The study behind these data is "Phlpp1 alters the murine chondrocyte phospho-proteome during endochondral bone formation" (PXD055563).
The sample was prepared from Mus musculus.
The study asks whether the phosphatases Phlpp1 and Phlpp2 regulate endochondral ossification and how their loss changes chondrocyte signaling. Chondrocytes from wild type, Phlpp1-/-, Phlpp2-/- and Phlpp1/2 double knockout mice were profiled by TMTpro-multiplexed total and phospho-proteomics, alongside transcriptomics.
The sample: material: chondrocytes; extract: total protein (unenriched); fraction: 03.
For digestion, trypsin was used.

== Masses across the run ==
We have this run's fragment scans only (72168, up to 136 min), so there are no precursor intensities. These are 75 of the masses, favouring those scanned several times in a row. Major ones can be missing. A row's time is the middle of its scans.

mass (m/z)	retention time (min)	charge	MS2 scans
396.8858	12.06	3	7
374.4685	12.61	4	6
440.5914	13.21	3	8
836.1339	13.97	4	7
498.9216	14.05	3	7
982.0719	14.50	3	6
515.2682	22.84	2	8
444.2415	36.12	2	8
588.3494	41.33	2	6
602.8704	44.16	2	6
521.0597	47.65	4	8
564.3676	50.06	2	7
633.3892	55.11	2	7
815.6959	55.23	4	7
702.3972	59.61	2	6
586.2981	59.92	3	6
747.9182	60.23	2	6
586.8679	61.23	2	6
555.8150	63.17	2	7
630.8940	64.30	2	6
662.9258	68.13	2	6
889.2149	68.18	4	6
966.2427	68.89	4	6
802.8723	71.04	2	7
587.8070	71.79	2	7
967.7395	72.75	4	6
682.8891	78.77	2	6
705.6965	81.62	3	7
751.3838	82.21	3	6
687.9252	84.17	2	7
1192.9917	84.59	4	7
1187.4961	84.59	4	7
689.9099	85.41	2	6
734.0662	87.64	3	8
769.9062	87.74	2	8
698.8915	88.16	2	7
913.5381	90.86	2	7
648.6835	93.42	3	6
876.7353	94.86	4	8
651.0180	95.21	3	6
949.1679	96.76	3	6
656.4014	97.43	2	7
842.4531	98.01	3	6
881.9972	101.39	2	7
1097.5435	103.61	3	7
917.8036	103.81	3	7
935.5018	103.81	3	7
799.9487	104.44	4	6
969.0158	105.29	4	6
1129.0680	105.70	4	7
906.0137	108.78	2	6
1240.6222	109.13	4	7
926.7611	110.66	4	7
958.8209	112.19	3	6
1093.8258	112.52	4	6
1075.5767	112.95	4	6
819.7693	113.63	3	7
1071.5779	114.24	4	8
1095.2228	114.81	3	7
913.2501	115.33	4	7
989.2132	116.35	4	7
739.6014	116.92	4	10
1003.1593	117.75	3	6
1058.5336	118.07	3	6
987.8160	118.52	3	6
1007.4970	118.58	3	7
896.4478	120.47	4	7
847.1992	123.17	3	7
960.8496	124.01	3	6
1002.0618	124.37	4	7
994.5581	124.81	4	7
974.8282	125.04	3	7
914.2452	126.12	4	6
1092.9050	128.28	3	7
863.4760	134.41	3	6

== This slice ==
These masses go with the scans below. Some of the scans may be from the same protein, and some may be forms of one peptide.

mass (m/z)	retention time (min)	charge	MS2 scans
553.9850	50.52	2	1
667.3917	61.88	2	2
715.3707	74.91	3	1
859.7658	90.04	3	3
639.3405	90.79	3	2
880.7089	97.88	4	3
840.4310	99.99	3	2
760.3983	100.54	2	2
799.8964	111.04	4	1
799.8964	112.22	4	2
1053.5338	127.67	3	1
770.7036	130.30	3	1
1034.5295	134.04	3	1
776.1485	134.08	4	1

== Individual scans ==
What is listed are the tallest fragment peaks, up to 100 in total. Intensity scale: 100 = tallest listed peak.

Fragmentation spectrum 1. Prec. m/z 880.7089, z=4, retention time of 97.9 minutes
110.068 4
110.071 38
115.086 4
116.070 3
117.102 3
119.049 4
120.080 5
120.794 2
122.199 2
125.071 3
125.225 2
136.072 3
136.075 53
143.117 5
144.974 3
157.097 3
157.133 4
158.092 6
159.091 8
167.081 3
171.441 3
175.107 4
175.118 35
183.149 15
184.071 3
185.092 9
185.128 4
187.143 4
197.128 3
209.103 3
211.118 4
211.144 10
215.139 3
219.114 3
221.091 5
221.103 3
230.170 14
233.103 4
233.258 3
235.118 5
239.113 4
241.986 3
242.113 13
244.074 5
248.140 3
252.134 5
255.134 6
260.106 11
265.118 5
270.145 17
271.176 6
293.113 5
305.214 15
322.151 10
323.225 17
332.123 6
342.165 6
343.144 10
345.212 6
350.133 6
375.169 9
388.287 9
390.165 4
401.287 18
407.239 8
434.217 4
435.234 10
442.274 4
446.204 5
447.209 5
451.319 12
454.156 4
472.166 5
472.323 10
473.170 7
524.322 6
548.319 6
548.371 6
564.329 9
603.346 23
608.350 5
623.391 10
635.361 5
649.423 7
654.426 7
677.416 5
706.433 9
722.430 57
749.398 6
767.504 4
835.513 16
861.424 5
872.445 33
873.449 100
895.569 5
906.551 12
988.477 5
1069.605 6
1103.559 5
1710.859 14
Marked peaks: 110.07 [H immonium], 136.08 [Y immonium], 158.09 [y1-17], 175.12 [y1], 271.18 [y2-17], 305.21 [whole tag], 322.15 [int. PH[+15.9949]A], 332.12 [int. YEG-18], 350.13 [int. YEG], 401.29 [y3], 435.23 [int. HTVP], 472.32 [y4], 548.32 [int. PH[+15.9949]AIL], 564.33 [b3], 608.35 [y5-17], 649.42 [a4], 677.42 [b4], 722.43 [y6], 835.51 [y7], 906.55 [y8], 1069.61 [y9]
Hits:
* [+304.2071]-TTGIVM[+15.9949]DSGDGVTHTVPIYEGYALPH[+15.9949]AILR	very weak
* [+304.2071]-TTGIVM[+15.9949]DSGDGVTHTVPIYEGYALP[+15.9949]HAILR	very weak
The site of the modification is ambiguous.
Source protein: Actin, cytoplasmic 2 (Actg1, P63260) (or a close relative), if the peptide is right

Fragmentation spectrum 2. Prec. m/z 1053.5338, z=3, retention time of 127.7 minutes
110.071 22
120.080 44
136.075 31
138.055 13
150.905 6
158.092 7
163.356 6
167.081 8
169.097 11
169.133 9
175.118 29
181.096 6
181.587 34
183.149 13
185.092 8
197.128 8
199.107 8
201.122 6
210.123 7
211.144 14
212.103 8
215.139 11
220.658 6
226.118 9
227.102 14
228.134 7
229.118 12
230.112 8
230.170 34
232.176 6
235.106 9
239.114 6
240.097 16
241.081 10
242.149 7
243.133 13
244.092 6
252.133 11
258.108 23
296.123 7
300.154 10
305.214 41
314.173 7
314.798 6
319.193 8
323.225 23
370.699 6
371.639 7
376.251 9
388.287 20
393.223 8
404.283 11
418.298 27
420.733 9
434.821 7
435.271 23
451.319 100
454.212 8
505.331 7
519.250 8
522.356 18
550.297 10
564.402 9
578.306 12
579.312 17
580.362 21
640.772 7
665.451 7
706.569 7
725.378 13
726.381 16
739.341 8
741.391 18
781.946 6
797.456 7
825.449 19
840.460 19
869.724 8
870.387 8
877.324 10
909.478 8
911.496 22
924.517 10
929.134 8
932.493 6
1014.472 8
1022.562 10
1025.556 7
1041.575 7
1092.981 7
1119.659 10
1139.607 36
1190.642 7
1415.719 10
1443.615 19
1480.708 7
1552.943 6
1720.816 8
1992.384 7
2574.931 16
Marked peaks: 120.08 [F immonium], 136.08 [Y immonium], 212.10 [int. AAS-18], 230.11 [int. AAS], 300.15 [int. ALD], 305.21 [whole tag], 418.30 [b1], 451.32 [y1], 580.36 [y2], 741.39 [b3], 840.46 [b4], 911.50 [b5], 1041.58 [y7], 1139.61 [b7], 1415.72 [b9]
Hits:
* [+304.2071]-LC[+57.0215]YVALDFEQEMATAASSSSLEK[+304.2071]	strong
Source protein: Actin, cytoplasmic 2 (Actg1, P63260) (or a close relative)

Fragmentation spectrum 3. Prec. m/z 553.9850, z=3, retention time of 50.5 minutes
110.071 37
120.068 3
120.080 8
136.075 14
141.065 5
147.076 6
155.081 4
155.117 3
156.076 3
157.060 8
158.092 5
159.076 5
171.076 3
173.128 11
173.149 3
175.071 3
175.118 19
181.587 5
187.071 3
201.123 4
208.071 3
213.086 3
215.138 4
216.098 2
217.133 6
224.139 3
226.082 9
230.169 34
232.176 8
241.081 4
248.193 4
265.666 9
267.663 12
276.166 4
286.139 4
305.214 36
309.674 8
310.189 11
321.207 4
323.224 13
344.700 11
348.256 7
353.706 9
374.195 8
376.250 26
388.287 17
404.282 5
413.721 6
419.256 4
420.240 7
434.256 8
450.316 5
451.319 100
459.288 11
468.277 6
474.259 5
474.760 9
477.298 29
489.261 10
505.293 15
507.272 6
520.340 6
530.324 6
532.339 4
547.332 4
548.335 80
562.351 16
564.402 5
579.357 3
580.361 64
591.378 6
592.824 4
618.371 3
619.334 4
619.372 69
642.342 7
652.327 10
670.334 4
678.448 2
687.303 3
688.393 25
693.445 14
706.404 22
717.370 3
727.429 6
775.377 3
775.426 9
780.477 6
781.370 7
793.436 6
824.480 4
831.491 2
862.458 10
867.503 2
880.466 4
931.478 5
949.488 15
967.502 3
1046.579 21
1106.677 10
Marked peaks: 141.07 [int. AS-18], 147.08 [int. SS-28], 157.06 [int. SS-18], 159.08 [int. AS], 173.13 [int. SL-28], 175.07 [int. SS], 201.12 [int. SL], 305.21 [whole tag], 348.26 [a1], 376.25 [b1], 434.26 [y5^2], 451.32 [y1], 459.29 [b2-18], 477.30 [b2], 520.34 [a3], 530.32 [b3-18], 548.34 [b3], 562.35 [y2-18], 580.36 [y2], 591.38 [a4], 619.37 [b4], 688.39 [b5-18], 693.45 [y3], 706.40 [b5], 775.43 [b6-18], 780.48 [y4], 793.44 [b6], 862.46 [b7-18], 867.50 [y5], 880.47 [b7], 949.49 [b8-18], 967.50 [b8]
Hits:
* [+304.2071]-ATAASSSSLEK[+304.2071]	very strong
Source protein: Actin, cytoplasmic 2 (Actg1, P63260) (or a close relative)

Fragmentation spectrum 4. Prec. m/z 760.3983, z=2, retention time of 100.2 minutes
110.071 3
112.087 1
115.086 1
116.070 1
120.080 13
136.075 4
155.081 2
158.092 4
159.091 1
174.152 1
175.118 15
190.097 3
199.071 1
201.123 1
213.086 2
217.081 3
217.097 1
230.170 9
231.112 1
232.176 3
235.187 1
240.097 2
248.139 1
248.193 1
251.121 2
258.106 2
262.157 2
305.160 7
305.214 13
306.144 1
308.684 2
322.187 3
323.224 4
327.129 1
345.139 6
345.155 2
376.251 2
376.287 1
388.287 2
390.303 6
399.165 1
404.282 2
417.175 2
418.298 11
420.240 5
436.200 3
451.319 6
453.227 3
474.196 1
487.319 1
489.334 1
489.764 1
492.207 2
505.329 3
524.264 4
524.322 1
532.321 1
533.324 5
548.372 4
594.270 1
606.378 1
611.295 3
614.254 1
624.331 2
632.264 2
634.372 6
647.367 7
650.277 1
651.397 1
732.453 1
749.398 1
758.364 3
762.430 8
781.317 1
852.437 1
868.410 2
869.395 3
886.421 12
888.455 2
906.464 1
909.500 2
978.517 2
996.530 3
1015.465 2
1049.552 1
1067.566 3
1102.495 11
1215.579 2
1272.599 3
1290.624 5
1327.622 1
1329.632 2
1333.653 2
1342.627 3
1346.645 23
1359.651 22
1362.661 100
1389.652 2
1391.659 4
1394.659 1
Marked peaks: 112.09 [R-17 immonium], 120.08 [F immonium], 158.09 [y1-17], 175.12 [y1], 305.16 [y2-17], 305.21 [whole tag], 306.14 [int. FSA], 322.19 [y2], 327.13 [int. SEQ-18], 345.14 [int. SEQ], 390.30 [a1], 418.30 [b1], 436.20 [y3-17], 453.23 [y3], 487.32 [b2-18], 492.21 [int. SEQF], 505.33 [b2], 524.26 [y4], 594.27 [y5-17], 606.38 [a3], 611.30 [y5], 634.37 [b3], 758.36 [y6], 762.43 [b4], 868.41 [y7-18], 869.40 [y7-17], 886.42 [y7], 909.50 [b5], 978.52 [b6-18], 996.53 [b6], 1015.47 [y8], 1049.55 [b7-18], 1067.57 [b7], 1102.50 [y9]
Hits:
* [+304.2071]-ISEQFSAMFR	very strong
Source protein: Tubulin beta-6 chain (Tubb6, Q922F4)

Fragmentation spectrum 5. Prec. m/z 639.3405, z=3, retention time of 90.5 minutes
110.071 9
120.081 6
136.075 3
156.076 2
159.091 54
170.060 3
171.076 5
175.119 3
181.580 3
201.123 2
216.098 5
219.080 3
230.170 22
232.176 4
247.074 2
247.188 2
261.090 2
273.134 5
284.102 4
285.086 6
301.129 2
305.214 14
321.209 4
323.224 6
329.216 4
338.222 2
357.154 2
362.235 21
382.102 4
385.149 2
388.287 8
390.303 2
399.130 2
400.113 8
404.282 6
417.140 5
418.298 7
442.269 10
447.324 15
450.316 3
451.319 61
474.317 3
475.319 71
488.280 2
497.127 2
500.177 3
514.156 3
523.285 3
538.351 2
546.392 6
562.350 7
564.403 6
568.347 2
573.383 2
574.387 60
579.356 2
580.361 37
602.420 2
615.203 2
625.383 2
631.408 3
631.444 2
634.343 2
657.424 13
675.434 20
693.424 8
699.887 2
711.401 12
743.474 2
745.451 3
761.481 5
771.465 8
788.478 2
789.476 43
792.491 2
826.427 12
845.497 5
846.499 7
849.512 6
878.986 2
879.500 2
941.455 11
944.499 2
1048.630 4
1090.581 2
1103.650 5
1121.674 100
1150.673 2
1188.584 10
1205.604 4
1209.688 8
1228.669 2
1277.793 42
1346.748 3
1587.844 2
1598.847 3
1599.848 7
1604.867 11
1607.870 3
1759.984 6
Marked peaks: 159.09 [W immonium], 201.12 [int. VT], 216.10 [int. TN], 219.08 [int. DM-28], 247.07 [int. DM], 261.09 [int. ME], 273.13 [int. NW-28], 301.13 [int. NW], 305.21 [whole tag], 362.24 [b1], 417.14 [int. WDD], 447.32 [a2], 451.32 [y1], 475.32 [b2], 546.39 [a3], 562.35 [y2-18], 574.39 [b3], 580.36 [y2], 657.42 [b4-18], 675.43 [b4], 711.40 [y3], 761.48 [a5], 771.47 [b5-18], 789.48 [b5], 826.43 [y4], 941.46 [y5], 1090.58 [b7], 1188.58 [b8-17], 1205.60 [b8]
Hits:
* [+304.2071]-GIVTNWDDMEK[+304.2071]	very strong
Source protein: Actin, cytoplasmic 2 (Actg1, P63260) (or a close relative)

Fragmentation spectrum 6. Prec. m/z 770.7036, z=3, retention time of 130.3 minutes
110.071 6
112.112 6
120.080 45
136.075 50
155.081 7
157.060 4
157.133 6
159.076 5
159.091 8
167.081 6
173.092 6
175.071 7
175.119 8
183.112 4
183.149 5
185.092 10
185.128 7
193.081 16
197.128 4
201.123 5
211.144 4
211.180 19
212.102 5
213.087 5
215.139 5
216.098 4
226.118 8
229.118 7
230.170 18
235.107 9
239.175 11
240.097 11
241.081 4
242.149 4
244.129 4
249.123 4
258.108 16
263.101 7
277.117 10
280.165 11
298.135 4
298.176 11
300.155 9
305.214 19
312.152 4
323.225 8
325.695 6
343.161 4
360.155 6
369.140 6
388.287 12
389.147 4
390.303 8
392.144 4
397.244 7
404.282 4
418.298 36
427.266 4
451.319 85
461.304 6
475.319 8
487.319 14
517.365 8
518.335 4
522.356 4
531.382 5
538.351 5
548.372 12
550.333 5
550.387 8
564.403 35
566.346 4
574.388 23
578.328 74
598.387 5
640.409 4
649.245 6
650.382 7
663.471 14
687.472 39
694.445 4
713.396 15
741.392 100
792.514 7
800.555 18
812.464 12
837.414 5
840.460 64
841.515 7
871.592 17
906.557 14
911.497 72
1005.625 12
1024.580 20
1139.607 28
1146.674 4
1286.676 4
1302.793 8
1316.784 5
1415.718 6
Compared with scan 2, the neutral mass is about 848.49 Da lighter. Recurring here: that scan's b1, b3, b4, b5, b7 and b9. Shifted by that mass: scan 2's y7 to 193.08 (y2 here).
Marked peaks: 120.08 [F immonium], 136.08 [Y immonium], 155.08 [int. AT-18], 157.13 [int. AL-28], 159.08 [int. AS], 173.09 [int. AT], 175.07 [y2-18], 185.13 [int. AL], 193.08 [y2], 201.12 [int. LD-28], 226.12 [int. ATA-18], 229.12 [int. LD], 235.11 [int. DF-28], 240.10 [int. EQ-18], 244.13 [int. ATA], 249.12 [int. FE-28], 258.11 [int. EQ], 263.10 [int. DF], 277.12 [int. FE], 300.16 [int. ALD], 305.21 [whole tag], 389.15 [int. QEM], 390.30 [a1], 392.14 [int. DFE], 418.30 [b1], 550.33 [a2], 578.33 [b2], 713.40 [a3], 741.39 [b3], 812.46 [a4], 840.46 [b4], 911.50 [b5], 1024.58 [b6], 1139.61 [b7], 1286.68 [b8], 1415.72 [b9]
Hits:
* [+304.2071]-LC[+57.0215]YVALDFEQEMATAASS	very strong
Source protein: Actin, cytoplasmic 2 (Actg1, P63260) (or a close relative)

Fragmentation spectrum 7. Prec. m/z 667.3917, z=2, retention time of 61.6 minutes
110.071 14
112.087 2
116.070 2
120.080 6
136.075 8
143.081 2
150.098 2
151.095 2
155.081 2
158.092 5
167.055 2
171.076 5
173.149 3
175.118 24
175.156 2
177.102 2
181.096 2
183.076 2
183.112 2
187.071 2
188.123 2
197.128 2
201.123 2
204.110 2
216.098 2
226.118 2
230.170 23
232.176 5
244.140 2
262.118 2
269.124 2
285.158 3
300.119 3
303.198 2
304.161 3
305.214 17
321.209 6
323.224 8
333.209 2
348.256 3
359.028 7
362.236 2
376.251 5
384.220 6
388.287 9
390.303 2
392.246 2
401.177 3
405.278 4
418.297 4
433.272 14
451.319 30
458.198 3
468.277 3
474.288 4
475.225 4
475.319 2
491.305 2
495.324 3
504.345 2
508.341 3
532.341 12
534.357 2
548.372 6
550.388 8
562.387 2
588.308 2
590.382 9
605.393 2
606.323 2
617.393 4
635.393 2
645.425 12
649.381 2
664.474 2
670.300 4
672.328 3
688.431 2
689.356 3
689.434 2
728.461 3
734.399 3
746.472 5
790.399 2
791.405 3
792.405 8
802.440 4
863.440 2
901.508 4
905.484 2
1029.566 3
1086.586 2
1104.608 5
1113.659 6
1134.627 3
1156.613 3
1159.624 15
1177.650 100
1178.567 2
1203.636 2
Marked peaks: 112.09 [R-17 immonium], 158.09 [y1-17], 175.12 [y1], 304.16 [y2], 305.21 [whole tag], 401.18 [y3-17], 405.28 [a1], 433.27 [b1], 458.20 [y4-17], 475.23 [y4], 504.35 [a2], 532.34 [b2], 588.31 [y5], 645.43 [b3], 672.33 [y6-17], 689.36 [y6], 728.46 [b4-18], 746.47 [b4], 802.44 [y7], 901.51 [y8]
Hits:
* [+304.2071]-QVITIGNER	very strong
Source protein: Actin, cytoplasmic 2 (Actg1, P63260) (or a close relative)

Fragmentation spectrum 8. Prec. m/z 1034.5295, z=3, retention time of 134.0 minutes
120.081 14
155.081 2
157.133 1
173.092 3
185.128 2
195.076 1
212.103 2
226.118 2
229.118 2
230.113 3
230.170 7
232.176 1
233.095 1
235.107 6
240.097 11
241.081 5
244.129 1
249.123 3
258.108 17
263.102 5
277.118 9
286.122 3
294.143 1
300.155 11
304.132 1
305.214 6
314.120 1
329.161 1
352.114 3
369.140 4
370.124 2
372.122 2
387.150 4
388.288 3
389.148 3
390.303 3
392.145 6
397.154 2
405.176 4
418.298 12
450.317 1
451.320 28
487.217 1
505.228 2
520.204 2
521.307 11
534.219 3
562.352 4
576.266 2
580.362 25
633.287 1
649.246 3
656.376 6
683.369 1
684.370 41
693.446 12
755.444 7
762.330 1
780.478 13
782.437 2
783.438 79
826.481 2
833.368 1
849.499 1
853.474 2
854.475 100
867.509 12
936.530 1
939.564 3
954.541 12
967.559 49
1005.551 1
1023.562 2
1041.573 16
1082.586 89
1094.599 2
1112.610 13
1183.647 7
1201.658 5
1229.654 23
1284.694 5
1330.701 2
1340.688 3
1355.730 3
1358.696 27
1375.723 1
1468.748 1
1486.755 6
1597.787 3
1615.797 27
Against scan 2, the neutral mass is about 57.01 Da lighter. Shared peaks include scan 2's b1, y1, y2 and y7. Moved by the same mass: scan 2's b3 to 684.37, b4 to 783.44, b5 to 854.48, b7 to 1082.59, b9 to 1358.70.
Marked peaks: 120.08 [F immonium], 155.08 [int. AT-18], 157.13 [int. AL-28], 173.09 [int. AT], 185.13 [int. AL], 212.10 [int. AAS-18], 226.12 [int. ATA-18], 229.12 [int. LD], 230.11 [int. AAS], 235.11 [int. DF-28], 240.10 [int. EQ-18], 244.13 [int. ATA], 249.12 [int. FE-28], 258.11 [int. EQ], 263.10 [int. DF], 277.12 [int. FE], 286.12 [int. MAT-18], 300.16 [int. ALD], 304.13 [int. MAT], 305.21 [whole tag], 369.14 [int. EQE-18], 387.15 [int. EQE], 389.15 [int. QEM], 390.30 [a1], 392.15 [int. DFE], 405.18 [int. FEQ], 418.30 [b1], 451.32 [y1], 505.23 [int. LDFE], 520.20 [int. DFEQ], 521.31 [b2], 534.22 [int. FEQE], 562.35 [y2-18], 580.36 [y2], 656.38 [a3], 684.37 [b3], 693.45 [y3], 755.44 [a4], 780.48 [y4], 783.44 [b4], 826.48 [a5], 849.50 [y5-18], 854.48 [b5], 867.51 [y5], 936.53 [y6-18], 939.56 [a6], 954.54 [y6], 967.56 [b6], 1023.56 [y7-18], 1041.57 [y7], 1082.59 [b7], 1094.60 [y8-18], 1112.61 [y8], 1183.65 [y9], 1201.66 [a8], 1229.65 [b8], 1284.69 [y10], 1330.70 [a9], 1340.69 [b9-18], 1355.73 [y11], 1358.70 [b9], 1468.75 [b10-18], 1486.76 [b10], 1597.79 [b11-18], 1615.80 [b11]
Hits:
* [+304.2071]-LCYVALDFEQEMATAASSSSLEK[+304.2071]	very strong
Source protein: Actin, cytoplasmic 2 (Actg1, P63260) (or a close relative)

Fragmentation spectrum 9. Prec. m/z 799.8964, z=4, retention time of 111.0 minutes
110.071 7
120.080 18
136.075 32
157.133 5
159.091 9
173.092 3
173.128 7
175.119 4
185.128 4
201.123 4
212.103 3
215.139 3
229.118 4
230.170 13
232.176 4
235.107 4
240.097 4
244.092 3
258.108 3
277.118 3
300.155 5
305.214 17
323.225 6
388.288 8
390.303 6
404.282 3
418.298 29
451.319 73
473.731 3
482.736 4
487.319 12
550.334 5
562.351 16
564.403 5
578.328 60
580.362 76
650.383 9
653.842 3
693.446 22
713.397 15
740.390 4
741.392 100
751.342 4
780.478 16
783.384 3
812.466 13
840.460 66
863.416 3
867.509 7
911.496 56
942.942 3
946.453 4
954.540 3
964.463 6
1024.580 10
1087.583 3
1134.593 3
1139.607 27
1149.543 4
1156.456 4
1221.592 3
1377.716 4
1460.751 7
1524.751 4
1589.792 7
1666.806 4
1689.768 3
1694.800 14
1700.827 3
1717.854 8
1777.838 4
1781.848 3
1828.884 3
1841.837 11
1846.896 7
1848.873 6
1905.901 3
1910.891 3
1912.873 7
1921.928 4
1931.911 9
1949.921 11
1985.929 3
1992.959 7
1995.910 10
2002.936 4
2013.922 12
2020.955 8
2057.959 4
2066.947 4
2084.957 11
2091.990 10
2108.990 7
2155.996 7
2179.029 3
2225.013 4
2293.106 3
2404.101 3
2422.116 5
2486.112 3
Against scan 2, the neutral mass is about 37.98 Da heavier. Shared peaks include scan 2's b1, b3, b4, b5, b7, y1 and y2.
Marked peaks: 120.08 [F immonium], 136.08 [Y immonium], 157.13 [int. AL-28], 173.09 [int. AT], 173.13 [int. SL-28], 185.13 [int. AL], 201.12 [int. SL], 229.12 [int. LD], 240.10 [int. QE-18], 258.11 [int. QE], 300.16 [int. ALD], 305.21 [whole tag], 390.30 [a1], 418.30 [b1], 451.32 [y1], 550.33 [a2], 562.35 [y2-18], 578.33 [b2], 580.36 [y2], 693.45 [y3], 713.40 [a3], 741.39 [b3], 780.48 [y4], 812.47 [a4], 840.46 [b4], 867.51 [y5], 911.50 [b5], 954.54 [y6], 1024.58 [b6], 1139.61 [b7], 1666.81 [a11], 1694.80 [b11], 1777.84 [b12-64], 1841.84 [b12], 1846.90 [y15-64], 1848.87 [b13-64], 1910.89 [y15], 1912.87 [b13], 1949.92 [b14-64], 1985.93 [a14], 1995.91 [b14-18], 2013.92 [b14], 2020.96 [b15-64], 2057.96 [y16], 2066.95 [b15-18], 2084.96 [b15], 2091.99 [b16-64], 2108.99 [y17-64], 2156.00 [b16], 2179.03 [b17-64], 2225.01 [b17-18], 2293.11 [y19-64], 2486.11 [b20-18]
Hits:
* [+304.2071]-LC[+57.0215]YVALDFEQEM[+15.9949]ATAASSSSLEK[+304.2071], carrying a sodium ion in place of a proton (+21.982 Da) at an undetermined site	strong
Source protein: Actin, cytoplasmic 2 (Actg1, P63260) (or a close relative)

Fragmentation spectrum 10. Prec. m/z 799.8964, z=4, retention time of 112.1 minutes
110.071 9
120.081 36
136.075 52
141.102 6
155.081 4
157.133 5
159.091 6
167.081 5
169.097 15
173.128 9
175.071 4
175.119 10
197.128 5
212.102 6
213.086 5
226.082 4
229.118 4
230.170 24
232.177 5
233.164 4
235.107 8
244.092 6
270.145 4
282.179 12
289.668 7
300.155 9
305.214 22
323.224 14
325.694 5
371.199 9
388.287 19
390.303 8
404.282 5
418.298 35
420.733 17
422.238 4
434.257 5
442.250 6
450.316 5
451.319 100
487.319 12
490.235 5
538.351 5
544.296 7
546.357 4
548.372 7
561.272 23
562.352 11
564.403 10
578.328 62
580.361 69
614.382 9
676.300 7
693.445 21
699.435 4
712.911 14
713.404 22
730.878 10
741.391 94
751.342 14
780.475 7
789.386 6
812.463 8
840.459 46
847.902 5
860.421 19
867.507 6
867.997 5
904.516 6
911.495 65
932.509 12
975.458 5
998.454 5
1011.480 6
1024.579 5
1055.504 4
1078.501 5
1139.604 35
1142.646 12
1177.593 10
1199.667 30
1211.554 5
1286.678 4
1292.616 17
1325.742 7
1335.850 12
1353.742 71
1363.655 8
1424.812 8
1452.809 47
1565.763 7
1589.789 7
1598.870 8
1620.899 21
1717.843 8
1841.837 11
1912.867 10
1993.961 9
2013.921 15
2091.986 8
The same precursor as scan 9. The peaks in common include scan 9's b12, b13, b14, y1, y2, y3, y4 and y5.
Marked peaks: 120.08 [F immonium], 136.08 [Y immonium], 175.07 [int. SS], 229.12 [int. LD], 300.16 [int. ALD], 305.21 [whole tag], 390.30 [a1], 418.30 [b1], 434.26 [y5^2], 451.32 [y1], 562.35 [y2-18], 578.33 [b2], 580.36 [y2], 693.45 [y3], 741.39 [b3], 780.48 [y4], 812.46 [a4], 840.46 [b4], 867.51 [y5], 911.50 [b5], 1024.58 [b6], 1139.60 [b7], 1286.68 [b8], 1565.76 [b10], 1841.84 [b12], 1912.87 [b13], 1993.96 [y16-64], 2013.92 [b14], 2091.99 [b16-64]
Hits:
* [+304.2071]-LC[+57.0215]YVALDFEQEM[+15.9949]ATAASSSSLEK[+304.2071] with a sodium ion in place of a proton (+21.982 Da) (unlocalised)	strong
Source protein: Actin, cytoplasmic 2 (Actg1, P63260) (or a close relative)

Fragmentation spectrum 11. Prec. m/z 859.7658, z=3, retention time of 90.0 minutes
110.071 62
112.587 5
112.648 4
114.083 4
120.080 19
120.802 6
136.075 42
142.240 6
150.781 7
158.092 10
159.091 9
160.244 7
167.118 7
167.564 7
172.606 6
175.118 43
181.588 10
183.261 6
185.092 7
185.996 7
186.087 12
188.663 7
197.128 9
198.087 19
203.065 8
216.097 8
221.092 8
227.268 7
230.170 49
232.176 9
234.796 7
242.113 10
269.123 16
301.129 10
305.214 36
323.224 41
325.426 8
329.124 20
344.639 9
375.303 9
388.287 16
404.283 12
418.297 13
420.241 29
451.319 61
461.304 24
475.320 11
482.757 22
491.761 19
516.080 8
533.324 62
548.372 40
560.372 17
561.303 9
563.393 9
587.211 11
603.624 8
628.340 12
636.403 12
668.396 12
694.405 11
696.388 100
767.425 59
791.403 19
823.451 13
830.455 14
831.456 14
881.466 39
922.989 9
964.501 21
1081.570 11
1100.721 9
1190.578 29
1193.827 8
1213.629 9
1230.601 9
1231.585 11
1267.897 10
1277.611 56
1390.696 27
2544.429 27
Marked peaks: 136.08 [Y immonium], 158.09 [y1-17], 175.12 [y1], 198.09 [int. GGT-18], 216.10 [int. GGT], 305.21 [whole tag], 420.24 [b1], 533.32 [b2], 668.40 [a3], 696.39 [b3], 767.43 [b4], 881.47 [b5], 964.50 [b6-18]
Hits:
* [+304.2071]-DLYANTVLSGGTTMYPDIADR	strong
Source protein: a variant or close relative of Actin, cytoplasmic 2 (Actg1, P63260)

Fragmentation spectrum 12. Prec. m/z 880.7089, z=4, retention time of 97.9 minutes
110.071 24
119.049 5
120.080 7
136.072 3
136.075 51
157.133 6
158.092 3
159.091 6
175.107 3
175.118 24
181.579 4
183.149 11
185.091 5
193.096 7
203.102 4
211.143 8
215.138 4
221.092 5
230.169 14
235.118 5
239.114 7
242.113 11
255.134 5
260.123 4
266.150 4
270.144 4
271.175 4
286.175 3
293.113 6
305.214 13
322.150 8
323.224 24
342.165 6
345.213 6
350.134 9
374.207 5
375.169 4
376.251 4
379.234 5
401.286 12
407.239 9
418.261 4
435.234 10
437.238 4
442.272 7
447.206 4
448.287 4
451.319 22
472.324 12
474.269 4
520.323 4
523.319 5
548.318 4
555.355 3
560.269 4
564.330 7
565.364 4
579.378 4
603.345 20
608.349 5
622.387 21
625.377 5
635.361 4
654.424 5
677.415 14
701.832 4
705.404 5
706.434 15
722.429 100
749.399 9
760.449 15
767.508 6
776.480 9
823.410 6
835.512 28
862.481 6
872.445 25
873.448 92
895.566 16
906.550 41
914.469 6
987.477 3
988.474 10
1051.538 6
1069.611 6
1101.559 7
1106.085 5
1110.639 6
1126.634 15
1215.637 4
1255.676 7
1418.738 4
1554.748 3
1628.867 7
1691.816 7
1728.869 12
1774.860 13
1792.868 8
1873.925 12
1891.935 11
Marked peaks: 110.07 [H immonium], 136.08 [Y immonium], 158.09 [y1-17], 175.12 [y1], 183.15 [int. PI-28], 193.10 [int. GY-28], 211.14 [int. PI], 221.09 [int. GY], 239.11 [int. TH], 271.18 [y2-17], 293.11 [int. YE], 305.21 [whole tag], 322.15 [int. PH[+15.9949]A], 350.13 [int. YEG], 374.21 [int. PIY], 401.29 [y3], 418.26 [y7^2], 435.23 [int. HTVP], 472.32 [y4], 548.32 [int. PH[+15.9949]AIL], 560.27 [int. PIYEG], 564.33 [b3], 608.35 [y5-17], 625.38 [y5], 677.42 [b4], 705.40 [y6-17], 722.43 [y6], 776.48 [b5], 835.51 [y7], 906.55 [y8], 1051.54 [b18^2], 1069.61 [y9], 1126.63 [y10], 1255.68 [y11], 1418.74 [y12], 1554.75 [b13], 1628.87 [y14], 1691.82 [b14], 1728.87 [b15-64], 1774.86 [b15-18], 1792.87 [b15], 1873.93 [b16-18], 1891.94 [b16]
Hits:
* [+304.2071]-TTGIVM[+15.9949]DSGDGVTHTVPIYEGYALPH[+15.9949]AILR	moderate
* [+304.2071]-TTGIVMDSGDGVTH[+15.9949]TVPIYEGYALPH[+15.9949]AILR	very weak
The site of the modification is ambiguous.
Source protein: Actin, cytoplasmic 2 (Actg1, P63260) (or a close relative)

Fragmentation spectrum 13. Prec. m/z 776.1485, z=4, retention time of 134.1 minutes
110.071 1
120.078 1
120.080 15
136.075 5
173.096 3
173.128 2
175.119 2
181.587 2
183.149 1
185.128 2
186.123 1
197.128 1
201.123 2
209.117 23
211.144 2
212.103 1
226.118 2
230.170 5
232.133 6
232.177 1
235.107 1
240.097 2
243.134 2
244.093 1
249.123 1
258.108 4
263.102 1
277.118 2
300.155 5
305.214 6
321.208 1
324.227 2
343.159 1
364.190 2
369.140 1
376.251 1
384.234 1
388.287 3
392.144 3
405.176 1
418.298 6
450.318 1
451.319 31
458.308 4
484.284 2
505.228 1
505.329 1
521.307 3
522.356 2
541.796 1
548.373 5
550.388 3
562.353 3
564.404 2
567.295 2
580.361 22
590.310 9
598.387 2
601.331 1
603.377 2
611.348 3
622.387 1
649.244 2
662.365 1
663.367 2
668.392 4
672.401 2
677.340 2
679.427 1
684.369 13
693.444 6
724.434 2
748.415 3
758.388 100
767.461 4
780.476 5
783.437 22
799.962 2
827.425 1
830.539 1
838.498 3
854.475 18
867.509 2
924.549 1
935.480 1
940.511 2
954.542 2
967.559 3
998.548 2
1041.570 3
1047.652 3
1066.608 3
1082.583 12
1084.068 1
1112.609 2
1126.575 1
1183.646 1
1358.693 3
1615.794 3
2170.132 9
The same neutral mass as scan 8, at another charge and at about the same time. Recurring here: scan 8's y2, y3, y4, y5, y6, y7, y8 and y9.
Marked peaks: 120.08 [F immonium], 136.08 [Y immonium], 300.16 [int. ALD], 305.21 [whole tag], 392.14 [int. DFE], 405.18 [int. FEQ], 418.30 [b1], 451.32 [y1], 505.23 [int. LDFE], 521.31 [b2], 562.35 [y2-18], 580.36 [y2], 684.37 [b3], 693.44 [y3], 780.48 [y4], 783.44 [b4], 854.48 [b5], 867.51 [y5], 954.54 [y6], 967.56 [b6], 1041.57 [y7], 1082.58 [b7], 1112.61 [y8], 1183.65 [y9], 1358.69 [b9], 1615.79 [b11]
Hits:
* [+304.2071]-LCYVALDFEQEMATAASSSSLEK[+304.2071]	very strong
Source protein: Actin, cytoplasmic 2 (Actg1, P63260) (or a close relative)

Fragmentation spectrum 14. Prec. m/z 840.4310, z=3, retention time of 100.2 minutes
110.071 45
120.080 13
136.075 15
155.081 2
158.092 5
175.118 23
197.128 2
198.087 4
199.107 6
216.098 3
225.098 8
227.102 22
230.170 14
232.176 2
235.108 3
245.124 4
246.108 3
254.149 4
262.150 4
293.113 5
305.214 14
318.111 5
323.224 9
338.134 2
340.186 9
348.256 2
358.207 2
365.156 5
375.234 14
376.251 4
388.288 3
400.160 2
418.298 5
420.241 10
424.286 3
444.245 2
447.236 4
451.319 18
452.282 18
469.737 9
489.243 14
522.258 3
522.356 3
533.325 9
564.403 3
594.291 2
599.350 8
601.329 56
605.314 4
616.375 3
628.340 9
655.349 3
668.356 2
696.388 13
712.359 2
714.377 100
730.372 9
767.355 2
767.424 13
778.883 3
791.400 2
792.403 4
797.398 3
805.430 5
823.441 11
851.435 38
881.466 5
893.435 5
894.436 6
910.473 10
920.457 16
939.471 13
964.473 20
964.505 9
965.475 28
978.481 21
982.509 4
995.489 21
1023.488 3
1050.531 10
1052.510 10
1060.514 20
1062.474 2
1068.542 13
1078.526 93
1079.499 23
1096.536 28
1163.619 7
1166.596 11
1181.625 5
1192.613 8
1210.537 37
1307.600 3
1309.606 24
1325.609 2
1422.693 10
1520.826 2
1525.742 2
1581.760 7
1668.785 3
Marked peaks: 136.08 [Y immonium], 158.09 [y1-17], 175.12 [y1], 305.21 [whole tag], 420.24 [b1], 533.33 [b2], 628.34 [y6], 696.39 [b3], 767.42 [b4], 791.40 [y7], 881.47 [b5], 964.51 [b6-18], 982.51 [b6], 1023.49 [y9], 1050.53 [y20^2], 1307.60 [y13-18], 1325.61 [y13]
Hits:
* [+304.2071]-DLYANTVLSGGTTMYPGIADR	weak
* [+304.2071]-DLYANTVLSGGTTMYPGLADR	weak
The sequence fits with Ile and with Leu.
Source protein: Actin, cytoplasmic 2 (Actg1, P63260) (or a close relative)
Probably mixed in: [+304.2071]-FFDHSGTLVMDAYEPEISR (3+), giving 262.15 [y2], 375.23 [y3], 599.35 [b2], 601.33 [y5], 714.38 [b3], 730.37 [y6], 851.44 [b4], 893.44 [y7], 964.47 [y8], 995.49 [b6], 1079.50 [y9], 1096.54 [b7], 1210.54 [y10], 1309.61 [y11], 1422.69 [y12]

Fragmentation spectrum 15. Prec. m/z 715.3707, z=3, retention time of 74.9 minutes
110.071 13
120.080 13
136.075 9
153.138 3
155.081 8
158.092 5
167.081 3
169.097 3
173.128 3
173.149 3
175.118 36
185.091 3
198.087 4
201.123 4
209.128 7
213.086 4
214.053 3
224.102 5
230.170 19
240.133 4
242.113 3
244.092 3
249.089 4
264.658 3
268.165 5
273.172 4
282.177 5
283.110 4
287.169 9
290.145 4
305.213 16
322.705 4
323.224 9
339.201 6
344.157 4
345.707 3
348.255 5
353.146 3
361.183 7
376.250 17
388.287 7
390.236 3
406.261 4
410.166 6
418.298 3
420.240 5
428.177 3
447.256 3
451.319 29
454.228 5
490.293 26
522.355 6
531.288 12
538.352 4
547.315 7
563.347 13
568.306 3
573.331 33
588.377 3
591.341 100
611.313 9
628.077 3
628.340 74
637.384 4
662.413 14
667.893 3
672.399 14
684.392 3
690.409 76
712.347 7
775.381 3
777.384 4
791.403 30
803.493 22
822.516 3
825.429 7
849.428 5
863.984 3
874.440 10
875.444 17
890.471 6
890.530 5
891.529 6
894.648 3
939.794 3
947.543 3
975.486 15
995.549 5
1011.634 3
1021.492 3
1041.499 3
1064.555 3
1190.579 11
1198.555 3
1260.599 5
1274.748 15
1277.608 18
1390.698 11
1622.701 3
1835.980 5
Marked peaks: 136.08 [Y immonium], 155.08 [int. PG], 158.09 [y1-17], 173.13 [int. TV-28], 175.12 [y1], 201.12 [int. TV], 249.09 [int. TM[+15.9949]], 268.17 [int. PGI], 290.15 [y2], 305.21 [whole tag], 339.20 [int. PGIA], 344.16 [y3-17], 348.26 [a1], 361.18 [y3], 376.25 [b1], 454.23 [int. PGIAD], 490.29 [b2], 531.29 [y5], 563.35 [a3], 573.33 [b3-18], 591.34 [b3], 611.31 [y6-17], 628.34 [y6], 662.41 [a4], 672.40 [b4-18], 690.41 [b4], 777.38 [y15^2], 791.40 [y7], 803.49 [b5], 874.44 [y8-64], 890.53 [b6], 891.53 [b6 13C], 947.54 [b7], 975.49 [y9-64], 1190.58 [y12-64], 1277.61 [y13-64], 1390.70 [y14-64]
Hits:
* [+304.2071]-ANTVLSGGTTM[+15.9949]YPGIADR	weak
* [+304.2071]-ANTVLSGGTTM[+15.9949]YPGLADR	weak
The sequence fits with Ile and with Leu.
Source protein: Actin, cytoplasmic 2 (Actg1, P63260) (or a close relative)

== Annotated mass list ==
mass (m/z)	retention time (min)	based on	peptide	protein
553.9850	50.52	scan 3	[+304.2071]-ATAASSSSLEK[+304.2071]	Actg1 (or a close relative)
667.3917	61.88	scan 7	[+304.2071]-QVITIGNER	Actg1 (or a close relative)
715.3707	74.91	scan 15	[+304.2071]-ANTVLSGGTTM[+15.9949]YPGIADR (I or L uncertain)	Actg1 (or a close relative)
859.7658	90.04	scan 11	[+304.2071]-DLYANTVLSGGTTMYPDIADR	a variant or close relative of Actg1
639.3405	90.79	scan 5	[+304.2071]-GIVTNWDDMEK[+304.2071]	Actg1 (or a close relative)
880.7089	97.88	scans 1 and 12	[+304.2071]-TTGIVM[+15.9949]DSGDGVTHTVPIYEGYALPH[+15.9949]AILR (site uncertain)	Actg1 (or a close relative)
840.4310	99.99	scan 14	[+304.2071]-DLYANTVLSGGTTMYPGIADR (I or L uncertain)	Actg1 (or a close relative)
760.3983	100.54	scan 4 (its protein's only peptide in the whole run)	[+304.2071]-ISEQFSAMFR	Tubb6 (rests on one peptide)
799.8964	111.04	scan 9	[+304.2071]-LC[+57.0215]YVALDFEQEM[+15.9949]ATAASSSSLEK[+304.2071] with a sodium ion in place of a proton (+21.982 Da); the site is not settled	Actg1 (or a close relative)
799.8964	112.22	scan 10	[+304.2071]-LC[+57.0215]YVALDFEQEM[+15.9949]ATAASSSSLEK[+304.2071] and a sodium ion in place of a proton (+21.982 Da), position not fixed by the fragments	Actg1 (or a close relative)
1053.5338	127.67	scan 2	[+304.2071]-LC[+57.0215]YVALDFEQEMATAASSSSLEK[+304.2071]	Actg1 (or a close relative)
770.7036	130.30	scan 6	[+304.2071]-LC[+57.0215]YVALDFEQEMATAASS	Actg1 (or a close relative)
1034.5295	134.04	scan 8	[+304.2071]-LCYVALDFEQEMATAASSSSLEK[+304.2071]	Actg1 (or a close relative)
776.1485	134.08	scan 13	[+304.2071]-LCYVALDFEQEMATAASSSSLEK[+304.2071]	Actg1 (or a close relative)

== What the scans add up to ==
- Scans 2, 3, 5, 6, 7, 8, 9, 10, 11, 12, 13, 14 and 15: 9 peptides of Actin, cytoplasmic 2 (Actg1, P63260) or of its close relatives. Scan 1 may belong here too.